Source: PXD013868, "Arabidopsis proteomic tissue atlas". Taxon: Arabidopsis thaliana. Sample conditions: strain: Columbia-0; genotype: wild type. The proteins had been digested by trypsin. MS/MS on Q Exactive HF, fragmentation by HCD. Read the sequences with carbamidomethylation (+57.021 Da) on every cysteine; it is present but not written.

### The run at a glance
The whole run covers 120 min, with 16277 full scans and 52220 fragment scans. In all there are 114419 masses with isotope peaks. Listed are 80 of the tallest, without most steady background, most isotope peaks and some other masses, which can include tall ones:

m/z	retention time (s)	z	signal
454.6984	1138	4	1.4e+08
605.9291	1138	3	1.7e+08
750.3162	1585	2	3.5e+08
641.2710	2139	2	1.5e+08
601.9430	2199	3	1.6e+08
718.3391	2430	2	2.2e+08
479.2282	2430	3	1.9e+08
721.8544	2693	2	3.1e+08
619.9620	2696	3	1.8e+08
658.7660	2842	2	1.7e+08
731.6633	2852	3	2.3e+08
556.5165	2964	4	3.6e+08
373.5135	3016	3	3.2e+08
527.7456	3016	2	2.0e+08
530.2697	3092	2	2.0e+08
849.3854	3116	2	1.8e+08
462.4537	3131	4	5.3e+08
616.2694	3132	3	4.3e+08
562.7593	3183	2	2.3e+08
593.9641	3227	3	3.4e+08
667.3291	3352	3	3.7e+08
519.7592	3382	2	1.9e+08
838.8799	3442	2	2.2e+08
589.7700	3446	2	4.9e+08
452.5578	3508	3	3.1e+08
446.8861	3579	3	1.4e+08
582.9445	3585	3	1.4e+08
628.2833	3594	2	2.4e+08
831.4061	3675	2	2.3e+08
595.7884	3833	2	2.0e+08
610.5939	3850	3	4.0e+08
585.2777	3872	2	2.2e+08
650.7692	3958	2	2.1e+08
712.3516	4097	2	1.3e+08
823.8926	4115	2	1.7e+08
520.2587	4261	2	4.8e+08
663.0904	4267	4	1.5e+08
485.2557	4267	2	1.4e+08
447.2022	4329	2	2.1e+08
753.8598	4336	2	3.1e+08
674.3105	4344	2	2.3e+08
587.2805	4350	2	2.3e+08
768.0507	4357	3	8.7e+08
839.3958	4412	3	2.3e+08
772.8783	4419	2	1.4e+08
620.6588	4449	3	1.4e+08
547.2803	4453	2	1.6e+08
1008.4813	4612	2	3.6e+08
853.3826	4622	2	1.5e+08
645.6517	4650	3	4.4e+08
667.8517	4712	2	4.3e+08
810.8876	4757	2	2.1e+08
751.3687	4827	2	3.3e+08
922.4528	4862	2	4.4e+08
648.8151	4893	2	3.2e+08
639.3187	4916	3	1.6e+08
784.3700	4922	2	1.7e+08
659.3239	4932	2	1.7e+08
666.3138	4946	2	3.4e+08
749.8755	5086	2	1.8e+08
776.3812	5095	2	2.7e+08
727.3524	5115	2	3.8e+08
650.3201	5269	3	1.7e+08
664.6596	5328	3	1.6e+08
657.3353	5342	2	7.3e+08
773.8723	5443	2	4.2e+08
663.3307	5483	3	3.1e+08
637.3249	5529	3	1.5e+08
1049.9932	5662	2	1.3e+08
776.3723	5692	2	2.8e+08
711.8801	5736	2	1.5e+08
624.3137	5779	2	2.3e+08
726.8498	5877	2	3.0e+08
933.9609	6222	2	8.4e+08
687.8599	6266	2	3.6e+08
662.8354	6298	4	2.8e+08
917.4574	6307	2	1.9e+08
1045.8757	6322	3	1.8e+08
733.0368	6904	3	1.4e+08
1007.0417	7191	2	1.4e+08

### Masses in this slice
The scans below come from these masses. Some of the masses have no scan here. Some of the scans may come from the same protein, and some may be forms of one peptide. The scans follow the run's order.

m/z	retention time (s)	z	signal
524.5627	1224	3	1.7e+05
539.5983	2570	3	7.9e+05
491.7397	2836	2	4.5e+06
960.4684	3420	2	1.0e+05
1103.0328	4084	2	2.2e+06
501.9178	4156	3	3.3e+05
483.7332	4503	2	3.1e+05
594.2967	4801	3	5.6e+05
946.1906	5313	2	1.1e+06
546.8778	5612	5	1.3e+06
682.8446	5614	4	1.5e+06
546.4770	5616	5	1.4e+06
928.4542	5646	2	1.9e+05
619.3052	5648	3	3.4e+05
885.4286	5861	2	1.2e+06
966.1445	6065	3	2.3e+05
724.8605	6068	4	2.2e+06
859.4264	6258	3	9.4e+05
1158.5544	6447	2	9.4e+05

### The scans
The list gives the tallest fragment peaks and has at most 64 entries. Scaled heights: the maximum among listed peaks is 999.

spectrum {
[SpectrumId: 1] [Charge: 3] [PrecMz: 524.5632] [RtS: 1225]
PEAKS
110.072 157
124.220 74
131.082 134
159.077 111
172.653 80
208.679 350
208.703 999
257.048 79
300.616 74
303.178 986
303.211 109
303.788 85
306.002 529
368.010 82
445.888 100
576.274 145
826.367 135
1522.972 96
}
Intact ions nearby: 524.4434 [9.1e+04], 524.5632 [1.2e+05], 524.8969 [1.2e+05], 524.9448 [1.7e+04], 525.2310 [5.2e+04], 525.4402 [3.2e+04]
Ranking:
#1 GTM(ox)TTTHSYTGDQR (90%)
Identified fragments: 303.178 y2; 110.072 imm(H); 576.274 y5; 826.367 y7; 131.082 a2; 159.077 b2

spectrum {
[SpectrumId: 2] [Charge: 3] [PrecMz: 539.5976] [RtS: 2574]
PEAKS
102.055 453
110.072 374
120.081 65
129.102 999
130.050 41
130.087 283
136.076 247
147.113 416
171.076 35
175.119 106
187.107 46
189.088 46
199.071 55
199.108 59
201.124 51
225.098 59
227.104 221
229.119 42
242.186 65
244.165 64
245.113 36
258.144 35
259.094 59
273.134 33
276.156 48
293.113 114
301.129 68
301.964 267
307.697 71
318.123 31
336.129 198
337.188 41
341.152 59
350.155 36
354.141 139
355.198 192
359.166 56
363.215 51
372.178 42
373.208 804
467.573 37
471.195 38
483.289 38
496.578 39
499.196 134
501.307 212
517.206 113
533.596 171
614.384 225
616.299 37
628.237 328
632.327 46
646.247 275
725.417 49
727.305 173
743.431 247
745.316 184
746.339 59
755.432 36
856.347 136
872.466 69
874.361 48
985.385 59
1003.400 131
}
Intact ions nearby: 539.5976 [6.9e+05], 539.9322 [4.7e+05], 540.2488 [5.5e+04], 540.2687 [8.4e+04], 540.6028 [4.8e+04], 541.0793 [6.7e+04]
Ranking:
#1 ESHYEVEELKPEK (99%)
Identified fragments: 129.102 y1-H2O; 373.208 y3; 102.055 a1; 147.113 y1; 110.072 imm(H); 628.237 b5-H2O; 130.087 y1-NH3; 646.247 b5; 743.431 y6; 136.076 imm(Y); 614.384 y5; 227.104 internal-PE; 501.307 y4; 336.129 b3-H2O; 355.198 y3-H2O; 745.316 b6; 727.305 b6-H2O; 533.596 p-H2O^3; 354.141 b3; 856.347 b7-H2O; 499.196 b4-H2O; 1003.400 b8; 293.113 internal-YE; 517.206 b4; 307.697 y5^2; 872.466 y7; 301.129 internal-HY; 242.186 internal-LK; 199.108 internal-PE-CO; 985.385 b8-H2O; 225.098 internal-SH; 259.094 internal-EE; 199.071 b2-H2O; 201.124 internal-EV-CO; 363.215 y6-H2O^2; 725.417 y6-H2O; 276.156 y2; 874.361 b7; 189.088 a2; 187.107 y3^2; 632.327 y10^2; 372.178 internal-EEL; 229.119 internal-EV; 483.289 y4-H2O; 467.573 y11^3; 258.144 y2-H2O; 273.134 internal-HY-CO

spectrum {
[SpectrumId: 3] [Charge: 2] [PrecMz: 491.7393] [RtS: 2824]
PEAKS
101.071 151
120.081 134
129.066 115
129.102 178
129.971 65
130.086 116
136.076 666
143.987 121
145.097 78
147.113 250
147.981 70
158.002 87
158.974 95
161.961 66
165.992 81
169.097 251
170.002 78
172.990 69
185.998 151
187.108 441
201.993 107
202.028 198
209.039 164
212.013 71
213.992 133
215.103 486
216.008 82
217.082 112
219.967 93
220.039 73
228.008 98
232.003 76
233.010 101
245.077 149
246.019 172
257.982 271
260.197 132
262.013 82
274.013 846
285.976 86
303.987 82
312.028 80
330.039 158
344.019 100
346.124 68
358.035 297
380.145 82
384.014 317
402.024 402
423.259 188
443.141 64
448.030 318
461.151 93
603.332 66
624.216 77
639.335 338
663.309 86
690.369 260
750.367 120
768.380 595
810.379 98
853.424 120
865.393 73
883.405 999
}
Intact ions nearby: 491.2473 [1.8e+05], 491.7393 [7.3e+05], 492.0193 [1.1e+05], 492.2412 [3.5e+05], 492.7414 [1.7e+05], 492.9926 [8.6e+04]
Ranking:
#1 VDESEYLK (99%)
Identified fragments: 883.405 y7; 136.076 imm(Y); 768.380 y6; 215.103 b2; 187.108 a2; 639.335 y5; 147.113 y1; 423.259 y3; 129.102 y1-H2O; 260.197 y2; 750.367 y6-H2O; 130.086 y1-NH3; 461.151 internal-DESE; 380.145 internal-SEY; 865.393 y7-H2O; 346.124 internal-ESE

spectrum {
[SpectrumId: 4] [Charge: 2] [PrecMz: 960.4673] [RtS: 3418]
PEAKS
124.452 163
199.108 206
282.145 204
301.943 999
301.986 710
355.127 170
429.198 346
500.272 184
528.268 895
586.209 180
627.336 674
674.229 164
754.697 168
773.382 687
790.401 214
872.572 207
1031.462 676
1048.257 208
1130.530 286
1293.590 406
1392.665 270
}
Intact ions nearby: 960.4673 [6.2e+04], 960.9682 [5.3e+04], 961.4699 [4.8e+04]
Ranking:
#1 PTTEVVYVEEPNQDTAK (90%)
Identified fragments: 528.268 b5; 773.382 y7; 1031.462 y9; 627.336 b6; 1293.590 y11; 429.198 b4; 1130.530 y10; 1392.665 y12; 790.401 b7; 199.108 b2; 282.145 b3-H2O; 500.272 a5

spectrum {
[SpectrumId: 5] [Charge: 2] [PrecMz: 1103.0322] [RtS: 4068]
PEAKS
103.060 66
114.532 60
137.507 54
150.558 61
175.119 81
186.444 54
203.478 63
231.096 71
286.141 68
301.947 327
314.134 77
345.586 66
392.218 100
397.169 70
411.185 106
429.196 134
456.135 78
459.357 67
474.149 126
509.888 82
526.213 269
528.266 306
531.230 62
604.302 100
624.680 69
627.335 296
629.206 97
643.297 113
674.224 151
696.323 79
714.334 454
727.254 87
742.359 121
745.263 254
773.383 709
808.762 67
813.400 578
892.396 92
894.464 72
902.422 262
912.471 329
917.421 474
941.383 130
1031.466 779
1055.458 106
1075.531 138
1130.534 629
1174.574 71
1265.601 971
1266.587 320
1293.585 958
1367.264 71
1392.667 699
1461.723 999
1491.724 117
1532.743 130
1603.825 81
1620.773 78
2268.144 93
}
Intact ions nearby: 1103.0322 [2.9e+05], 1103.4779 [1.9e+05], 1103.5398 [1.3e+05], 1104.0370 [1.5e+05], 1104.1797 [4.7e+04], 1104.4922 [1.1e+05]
Compared with scan 4, the neutral mass is about 285.13 Da heavier. Shared peaks include scan 4's y7, y9, y10 and y12. Moved by the same mass: that scan's b4 to 714.334 (b7 here), b5 to 813.400 (b8 here), b6 to 912.471 (b9 here), b7 to 1075.531 (b10 here).
Ranking:
#1 AVDPTTEVVYVEEPNQDTAK (90%)
Identified fragments: 1031.466 y9; 773.383 y7; 1392.667 y12; 1130.534 y10; 813.400 b8; 714.334 b7; 912.471 b9; 528.266 internal-PTTEV; 627.335 internal-PTTEVV; 902.422 y8; 1075.531 b10; 429.196 internal-PTTE; 1491.724 y13; 696.323 b7-H2O; 1620.773 y14; 314.134 internal-DPT; 894.464 b9-H2O; 231.096 internal-TE; 286.141 b3
Further peaks fit a co-eluting peptide: AGDDDEAAPVPLYCSNDAAVR, charge 2, m/z 1103.49; its peaks: 175.119 y1; 474.149 b5; 674.224 b7; 745.263 b8; 892.396 y8; 941.383 b10; 1055.458 y9; 1265.601 y11; 1461.723 y13

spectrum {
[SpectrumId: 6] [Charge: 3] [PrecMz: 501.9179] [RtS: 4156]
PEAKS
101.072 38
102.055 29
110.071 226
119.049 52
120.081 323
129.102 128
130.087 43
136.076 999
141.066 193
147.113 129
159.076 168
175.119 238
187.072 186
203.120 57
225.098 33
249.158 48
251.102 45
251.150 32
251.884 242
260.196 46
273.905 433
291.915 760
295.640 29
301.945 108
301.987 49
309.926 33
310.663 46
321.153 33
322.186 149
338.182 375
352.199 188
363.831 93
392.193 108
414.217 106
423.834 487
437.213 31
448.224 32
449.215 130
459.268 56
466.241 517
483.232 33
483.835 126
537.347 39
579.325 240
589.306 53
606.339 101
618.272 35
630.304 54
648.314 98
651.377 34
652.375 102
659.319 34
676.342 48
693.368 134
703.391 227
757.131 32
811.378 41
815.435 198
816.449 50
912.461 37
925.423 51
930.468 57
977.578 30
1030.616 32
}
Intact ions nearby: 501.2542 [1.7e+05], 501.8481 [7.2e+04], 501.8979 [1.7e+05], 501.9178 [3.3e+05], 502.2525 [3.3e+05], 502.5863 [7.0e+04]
Ranking:
#1 YIHSFYNLQYR (99%)
Identified fragments: 136.076 imm(Y); 466.241 y3; 338.182 y2; 120.081 imm(F); 579.325 y4; 175.119 y1; 110.071 imm(H); 693.368 y5; 449.215 y3-NH3; 414.217 b3; 648.314 b5; 630.304 b5-H2O; 925.423 b7; 676.342 y5-NH3; 249.158 a2; 811.378 b6; 101.072 imm(Q); 225.098 internal-HS; 483.232 b4-H2O; 321.153 y2-NH3; 251.150 internal-IH

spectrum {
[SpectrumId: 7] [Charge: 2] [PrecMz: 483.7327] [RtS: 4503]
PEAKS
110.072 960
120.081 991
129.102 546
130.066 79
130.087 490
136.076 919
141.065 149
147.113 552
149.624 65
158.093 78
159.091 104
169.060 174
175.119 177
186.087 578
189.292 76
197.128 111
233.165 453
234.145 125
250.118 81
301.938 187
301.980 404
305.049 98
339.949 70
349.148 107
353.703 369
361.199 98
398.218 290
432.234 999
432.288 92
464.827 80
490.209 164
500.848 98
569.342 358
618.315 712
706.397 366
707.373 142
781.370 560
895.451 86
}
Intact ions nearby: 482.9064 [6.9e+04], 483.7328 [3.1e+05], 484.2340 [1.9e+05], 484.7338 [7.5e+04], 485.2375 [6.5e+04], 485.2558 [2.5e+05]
Ranking:
#1 ANYWAWR (98%)
Identified fragments: 432.234 y3; 136.076 imm(Y); 618.315 y4; 186.087 b2; 781.370 y5; 175.119 y1; 169.060 b2-NH3; 349.148 b3; 159.091 imm(W); 361.199 y2; 158.093 a2

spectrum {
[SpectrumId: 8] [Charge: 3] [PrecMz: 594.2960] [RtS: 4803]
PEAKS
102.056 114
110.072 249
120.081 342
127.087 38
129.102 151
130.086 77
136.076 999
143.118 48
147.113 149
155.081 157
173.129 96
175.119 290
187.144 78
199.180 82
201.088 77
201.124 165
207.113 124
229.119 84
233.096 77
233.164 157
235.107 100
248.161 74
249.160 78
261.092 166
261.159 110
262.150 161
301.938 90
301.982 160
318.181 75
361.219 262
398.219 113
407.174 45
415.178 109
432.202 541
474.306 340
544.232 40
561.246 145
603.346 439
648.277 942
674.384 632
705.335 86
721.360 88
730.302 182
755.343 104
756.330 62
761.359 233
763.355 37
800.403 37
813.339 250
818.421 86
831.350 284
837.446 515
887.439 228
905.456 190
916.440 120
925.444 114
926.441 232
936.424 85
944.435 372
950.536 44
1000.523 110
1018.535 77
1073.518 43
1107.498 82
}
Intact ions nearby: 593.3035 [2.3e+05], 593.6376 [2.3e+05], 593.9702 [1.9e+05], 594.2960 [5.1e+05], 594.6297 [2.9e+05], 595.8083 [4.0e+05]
Ranking:
#1 EREEGETLYAELVSR (99%)
Identified fragments: 136.076 imm(Y); 674.384 y6; 837.446 y7; 603.346 y5; 944.435 b8; 474.306 y4; 175.119 y1; 831.350 b7; 361.219 y3; 813.339 b7-H2O; 730.302 b6; 262.150 y2; 207.113 internal-YA-CO; 916.440 a8; 102.056 a1; 235.107 internal-YA; 1107.498 b9; 201.088 internal-AE; 407.174 b7-H2O^2; 950.536 y8; 544.232 b4

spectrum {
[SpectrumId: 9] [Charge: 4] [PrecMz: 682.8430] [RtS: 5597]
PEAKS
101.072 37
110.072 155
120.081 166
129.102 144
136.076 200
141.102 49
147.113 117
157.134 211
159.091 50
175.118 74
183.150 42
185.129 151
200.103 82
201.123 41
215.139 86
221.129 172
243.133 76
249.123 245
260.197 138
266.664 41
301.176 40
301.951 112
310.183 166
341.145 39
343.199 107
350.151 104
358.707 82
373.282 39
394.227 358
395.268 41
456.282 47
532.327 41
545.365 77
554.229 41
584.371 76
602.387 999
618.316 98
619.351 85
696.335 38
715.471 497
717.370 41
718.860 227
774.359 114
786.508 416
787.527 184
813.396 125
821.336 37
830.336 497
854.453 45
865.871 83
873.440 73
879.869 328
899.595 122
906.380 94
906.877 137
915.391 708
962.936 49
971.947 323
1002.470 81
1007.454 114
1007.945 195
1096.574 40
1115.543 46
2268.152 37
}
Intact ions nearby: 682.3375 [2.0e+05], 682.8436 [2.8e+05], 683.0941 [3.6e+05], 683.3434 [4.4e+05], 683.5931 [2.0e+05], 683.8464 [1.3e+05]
Ranking:
#1 ATGDTHIDDHHTNEDVALAIGTALLK (90%)
Identified fragments: 602.387 y6; 915.391 b17^2; 830.336 b15^2; 715.471 y7; 786.508 y8; 879.869 b16^2; 157.134 internal-AL-CO; 110.072 imm(H); 185.129 internal-AL; 129.102 y1-H2O; 260.197 y2; 906.877 b17-NH3^2; 899.595 y9; 147.113 y1; 1007.454 b19^2; 343.199 internal-AIGT; 906.380 b17-H2O^2; 545.365 y5; 584.371 y6-H2O; 962.936 b18-H2O^2; 373.282 y3; 696.335 b7; 821.336 b15-H2O^2

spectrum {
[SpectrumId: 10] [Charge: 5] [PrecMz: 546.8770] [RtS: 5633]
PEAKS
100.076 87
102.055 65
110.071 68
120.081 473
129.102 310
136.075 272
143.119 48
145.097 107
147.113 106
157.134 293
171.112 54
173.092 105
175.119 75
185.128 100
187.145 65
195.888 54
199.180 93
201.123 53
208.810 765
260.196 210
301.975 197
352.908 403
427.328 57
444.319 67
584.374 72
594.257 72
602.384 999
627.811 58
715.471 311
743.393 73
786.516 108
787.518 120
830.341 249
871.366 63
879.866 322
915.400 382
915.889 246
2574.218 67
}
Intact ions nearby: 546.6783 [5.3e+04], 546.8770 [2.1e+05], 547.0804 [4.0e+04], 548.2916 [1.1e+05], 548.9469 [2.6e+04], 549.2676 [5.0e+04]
Ranking:
#1 ATGDTHIDDHHTNEDVALAIGTALLK with an M+2 precursor (90%)
Identified fragments: 602.384 y6; 915.400 b17^2; 879.866 b16^2; 715.471 y7; 129.102 y1-H2O; 157.134 internal-AL-CO; 830.341 b15^2; 260.196 y2; 787.518 y8 M+1; 786.516 y8; 145.097 a2; 147.113 y1; 173.092 b2; 185.128 internal-AL; 584.374 y6-H2O; 110.071 imm(H); 444.319 y4; 187.145 y3^2; 102.055 imm(E); 871.366 b16-NH3^2; 171.112 internal-VA; 143.119 internal-VA-CO

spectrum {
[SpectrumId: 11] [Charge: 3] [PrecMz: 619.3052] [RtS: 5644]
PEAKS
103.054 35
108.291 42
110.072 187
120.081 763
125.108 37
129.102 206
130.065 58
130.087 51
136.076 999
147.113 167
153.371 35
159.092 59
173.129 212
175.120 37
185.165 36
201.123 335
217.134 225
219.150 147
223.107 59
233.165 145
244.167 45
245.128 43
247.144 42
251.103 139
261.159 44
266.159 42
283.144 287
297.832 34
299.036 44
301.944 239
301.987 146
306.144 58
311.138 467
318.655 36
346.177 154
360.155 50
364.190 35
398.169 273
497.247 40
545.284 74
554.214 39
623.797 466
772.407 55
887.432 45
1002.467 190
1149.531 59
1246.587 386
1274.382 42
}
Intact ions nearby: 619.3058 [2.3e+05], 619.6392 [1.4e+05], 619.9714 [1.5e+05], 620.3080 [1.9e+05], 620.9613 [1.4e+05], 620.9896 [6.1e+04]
Ranking:
#1 LSYFVPFDDNINFHK (99%)
Identified fragments: 136.076 imm(Y); 120.081 imm(F); 311.138 internal-YF; 623.797 y10^2; 1246.587 y10; 201.123 b2; 283.144 internal-YF-CO; 398.169 internal-SYF; 217.134 internal-PF-CO; 173.129 a2; 129.102 y1-H2O; 1002.467 y8; 110.072 imm(H); 147.113 y1; 346.177 b3-H2O; 219.150 internal-FV-CO; 251.103 internal-SY; 545.284 y4; 223.107 internal-SY-CO; 1149.531 y9; 772.407 y6; 130.087 y1-NH3; 360.155 internal-PFD; 887.432 y7; 245.128 internal-PF; 247.144 internal-FV; 266.159 y2-H2O; 364.190 b3

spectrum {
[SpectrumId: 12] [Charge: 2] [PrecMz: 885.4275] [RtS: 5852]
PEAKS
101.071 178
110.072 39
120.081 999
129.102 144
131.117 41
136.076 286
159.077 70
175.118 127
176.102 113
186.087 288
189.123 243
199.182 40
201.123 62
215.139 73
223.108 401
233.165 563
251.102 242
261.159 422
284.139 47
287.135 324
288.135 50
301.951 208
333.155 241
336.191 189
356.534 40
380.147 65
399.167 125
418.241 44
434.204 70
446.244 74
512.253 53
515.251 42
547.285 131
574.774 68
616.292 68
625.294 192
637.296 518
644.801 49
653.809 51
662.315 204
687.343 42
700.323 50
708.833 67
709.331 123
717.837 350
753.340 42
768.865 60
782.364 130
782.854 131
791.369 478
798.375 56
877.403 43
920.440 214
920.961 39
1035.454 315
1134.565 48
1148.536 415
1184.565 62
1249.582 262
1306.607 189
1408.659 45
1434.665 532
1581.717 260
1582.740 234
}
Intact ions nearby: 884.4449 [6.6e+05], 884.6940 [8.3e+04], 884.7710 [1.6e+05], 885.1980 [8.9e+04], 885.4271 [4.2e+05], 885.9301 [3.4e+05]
Ranking:
#1 SYETRPWDLTGQFIG (99%)
Identified fragments: 120.081 imm(F); 233.165 internal-FI-CO; 1434.665 b12; 637.296 b5; 791.369 b13^2; 261.159 internal-FI; 1148.536 b9; 223.108 a2; 717.837 b12^2; 287.135 internal-TGQ; 1035.454 b8; 186.087 internal-GQ; 136.076 imm(Y); 1249.582 b10; 1581.717 b13; 189.123 y2; 251.102 b2; 333.155 internal-GQF; 920.440 b7; 625.294 b10^2; 336.191 y3; 1306.607 b11; 101.071 imm(Q); 782.854 b13-NH3^2; 782.364 b13-H2O^2; 399.167 internal-PWD; 709.331 b12-NH3^2; 215.139 internal-LT; 434.204 internal-TGQF; 159.077 internal-TG; 616.292 b10-H2O^2; 574.774 b9^2; 708.833 b12-H2O^2; 380.147 b3; 512.253 internal-PWDL; 653.809 b11^2; 644.801 b11-H2O^2; 284.139 internal-PW; 687.343 y12-NH3^2

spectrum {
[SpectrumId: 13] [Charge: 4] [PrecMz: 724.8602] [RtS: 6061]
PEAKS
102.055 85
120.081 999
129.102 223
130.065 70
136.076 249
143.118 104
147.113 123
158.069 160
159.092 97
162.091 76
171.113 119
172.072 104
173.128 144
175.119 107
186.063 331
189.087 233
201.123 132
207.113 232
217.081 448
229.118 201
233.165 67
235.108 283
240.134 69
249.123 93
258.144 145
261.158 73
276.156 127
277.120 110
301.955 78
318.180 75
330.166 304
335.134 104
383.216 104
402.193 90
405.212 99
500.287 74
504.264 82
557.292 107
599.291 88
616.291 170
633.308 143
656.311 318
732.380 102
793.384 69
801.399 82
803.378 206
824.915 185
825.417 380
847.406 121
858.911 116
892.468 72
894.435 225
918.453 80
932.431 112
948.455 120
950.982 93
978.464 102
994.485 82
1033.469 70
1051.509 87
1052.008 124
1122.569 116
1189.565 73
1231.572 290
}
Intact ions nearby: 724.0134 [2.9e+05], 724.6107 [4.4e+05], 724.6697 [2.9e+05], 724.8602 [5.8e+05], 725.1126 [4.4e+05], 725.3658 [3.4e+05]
Ranking:
#1 FSIGLFENSLADEKLPTTEFGSEAHR with an M+1 precursor (98%)
Identified fragments: 120.081 imm(F); 217.081 internal-SE; 656.311 y6; 1231.572 y11; 235.108 b2; 189.087 internal-SE-CO; 207.113 a2; 894.435 y16^2; 803.378 y7; 616.291 y11^2; 258.144 internal-EK; 173.128 internal-SI-CO; 201.123 internal-SI; 1052.008 y19^2 M+1; 171.113 internal-IG; 858.911 y15^2; 932.431 y8; 277.120 internal-FE; 175.119 y1; 383.216 y3; 143.118 internal-IG-CO; 978.464 b9-NH3; 405.212 b4; 950.982 y17^2; 249.123 internal-FE-CO; 402.193 y7^2; 599.291 y5; 1051.509 y19^2; 102.055 imm(E); 994.485 y18^2; 801.399 y14^2; 318.180 internal-GLF; 500.287 b5-H2O; 261.158 internal-LF; 1189.565 y21^2; 1033.469 y9; 793.384 y21^3; 240.134 internal-EK-H2O; 233.165 internal-LF-CO

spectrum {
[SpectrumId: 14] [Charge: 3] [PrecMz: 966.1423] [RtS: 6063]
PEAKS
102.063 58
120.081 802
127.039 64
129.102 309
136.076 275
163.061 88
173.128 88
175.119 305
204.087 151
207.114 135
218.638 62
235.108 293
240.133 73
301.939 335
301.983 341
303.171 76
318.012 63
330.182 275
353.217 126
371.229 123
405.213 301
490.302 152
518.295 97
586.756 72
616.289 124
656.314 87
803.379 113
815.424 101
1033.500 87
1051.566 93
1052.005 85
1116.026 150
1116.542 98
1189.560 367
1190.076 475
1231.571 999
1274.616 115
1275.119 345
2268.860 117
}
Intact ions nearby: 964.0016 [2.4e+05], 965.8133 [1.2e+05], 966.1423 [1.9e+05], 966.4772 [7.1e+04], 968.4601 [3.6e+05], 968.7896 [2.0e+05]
Ranking:
#1 FSIGLFEN(deam)SLADEKLPTTEFGSEAHR (40%)
#2 FSIGLFENSLADEKLPTTEFGSEAHR with an M+1 precursor (40%)
Identified fragments (best match): 1231.571 y11; 120.081 imm(F); 1275.119 y23^2; 175.119 y1; 405.213 b4; 235.108 b2; 330.182 b3-H2O; 490.302 a5; 207.114 a2; 353.217 internal-EKL-H2O; 616.289 y11^2; 371.229 internal-EKL; 803.379 y7; 518.295 b5; 656.314 y6; 1052.005 y19^2

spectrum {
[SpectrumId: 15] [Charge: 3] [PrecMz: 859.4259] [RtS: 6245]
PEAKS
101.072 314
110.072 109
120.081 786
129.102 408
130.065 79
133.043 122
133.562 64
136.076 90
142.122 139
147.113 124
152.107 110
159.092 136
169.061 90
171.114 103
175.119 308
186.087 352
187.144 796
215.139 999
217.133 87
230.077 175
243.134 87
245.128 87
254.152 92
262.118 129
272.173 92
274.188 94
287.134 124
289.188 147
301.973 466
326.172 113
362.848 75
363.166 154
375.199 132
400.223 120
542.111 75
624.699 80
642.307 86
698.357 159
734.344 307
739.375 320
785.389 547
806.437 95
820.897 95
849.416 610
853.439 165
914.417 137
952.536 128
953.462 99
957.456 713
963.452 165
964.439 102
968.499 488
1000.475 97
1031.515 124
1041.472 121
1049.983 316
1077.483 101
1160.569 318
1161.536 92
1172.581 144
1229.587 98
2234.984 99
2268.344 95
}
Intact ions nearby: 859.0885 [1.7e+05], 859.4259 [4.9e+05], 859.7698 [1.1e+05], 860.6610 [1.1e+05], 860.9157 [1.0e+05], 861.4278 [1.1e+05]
Ranking: unassigned

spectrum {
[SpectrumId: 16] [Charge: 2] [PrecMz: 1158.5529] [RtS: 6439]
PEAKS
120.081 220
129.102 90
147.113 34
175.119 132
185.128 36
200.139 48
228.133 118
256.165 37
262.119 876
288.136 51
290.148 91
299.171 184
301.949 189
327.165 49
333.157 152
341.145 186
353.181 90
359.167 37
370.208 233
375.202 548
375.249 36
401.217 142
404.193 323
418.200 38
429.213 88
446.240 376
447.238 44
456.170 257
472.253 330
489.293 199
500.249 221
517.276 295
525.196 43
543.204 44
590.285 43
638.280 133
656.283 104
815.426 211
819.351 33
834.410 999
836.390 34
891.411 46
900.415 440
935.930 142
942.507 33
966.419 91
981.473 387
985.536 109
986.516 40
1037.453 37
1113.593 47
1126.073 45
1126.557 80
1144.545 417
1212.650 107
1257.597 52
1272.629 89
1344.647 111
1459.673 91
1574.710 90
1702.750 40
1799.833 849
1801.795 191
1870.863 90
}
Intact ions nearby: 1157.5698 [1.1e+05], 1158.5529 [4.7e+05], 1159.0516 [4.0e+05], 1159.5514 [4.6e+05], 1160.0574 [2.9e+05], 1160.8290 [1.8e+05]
Ranking:
#1 FNIAAPGADDSIYFPFTAQDR (99%)
Identified fragments: 834.410 y7; 262.119 b2; 1799.833 y16; 375.202 b3; 900.415 y16^2; 1144.545 y9; 981.473 y8; 446.240 b4; 517.276 b5; 456.170 internal-PGADD; 370.208 internal-NIAA; 500.249 b5-NH3; 120.081 imm(F); 341.145 internal-PGAD; 299.171 internal-NIA; 935.930 y17^2; 175.119 y1; 228.133 internal-NI; 1344.647 y11; 290.148 y2; 1459.673 y12; 1574.710 y13; 1870.863 y17; 429.213 b4-NH3; 200.139 internal-NI-CO; 891.411 y16-H2O^2; 543.204 internal-PGADDS; 590.285 y5; 1702.750 y15; 418.200 y3; 256.165 internal-IAA; 185.128 internal-IA

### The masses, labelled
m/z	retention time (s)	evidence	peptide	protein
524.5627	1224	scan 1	GTM(ox)TTTHSYTGDQR	GAPA1 (or a close relative)
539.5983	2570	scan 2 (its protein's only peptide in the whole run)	ESHYEVEELKPEK	EIN3 (rests on one peptide)
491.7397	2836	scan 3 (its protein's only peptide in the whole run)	VDESEYLK	CM3 (rests on one peptide)
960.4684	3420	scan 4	PTTEVVYVEEPNQDTAK	Uncharacterized protein (A0A384LHV7)
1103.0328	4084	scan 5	AVDPTTEVVYVEEPNQDTAK	Uncharacterized protein (A0A384LHV7)
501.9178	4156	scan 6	YIHSFYNLQYR	SUS5
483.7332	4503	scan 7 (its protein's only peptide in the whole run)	ANYWAWR	FTA (rests on one peptide)
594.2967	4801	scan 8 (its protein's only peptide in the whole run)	EREEGETLYAELVSR	F18A5.20 (rests on one peptide)
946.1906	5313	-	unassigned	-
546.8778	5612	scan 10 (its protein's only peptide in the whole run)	ATGDTHIDDHHTNEDVALAIGTALLK with an M+2 precursor	HISN5B (rests on one peptide)
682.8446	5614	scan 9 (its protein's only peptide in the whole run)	ATGDTHIDDHHTNEDVALAIGTALLK	HISN5B (rests on one peptide)
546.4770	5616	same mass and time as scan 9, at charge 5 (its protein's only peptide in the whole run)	ATGDTHIDDHHTNEDVALAIGTALLK	HISN5B (rests on one peptide)
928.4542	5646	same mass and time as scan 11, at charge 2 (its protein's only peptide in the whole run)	LSYFVPFDDNINFHK	RBOHF (rests on one peptide)
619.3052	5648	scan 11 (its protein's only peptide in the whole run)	LSYFVPFDDNINFHK	RBOHF (rests on one peptide)
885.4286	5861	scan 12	SYETRPWDLTGQFIG	HY2
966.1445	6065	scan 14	FSIGLFEN(deam)SLADEKLPTTEFGSEAHR (only a guess)	Uncharacterized protein (A0A384LHV7), if the peptide is right
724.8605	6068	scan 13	FSIGLFENSLADEKLPTTEFGSEAHR with an M+1 precursor	Uncharacterized protein (A0A384LHV7)
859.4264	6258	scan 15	unassigned	-
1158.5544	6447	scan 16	FNIAAPGADDSIYFPFTAQDR	SUS5

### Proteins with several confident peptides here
- Scans 4, 5 and 13: 3 peptides of Uncharacterized protein (At3g62710, A0A384LHV7). These scans cover residues 388-413 and 503-522 of its 650 residues. Scan 14 may belong here too.
- Scans 6 and 16: 2 peptides of Sucrose synthase 5 (SUS5, F4K5W8). These scans cover residues 514-534 and 780-790 of its 836 residues.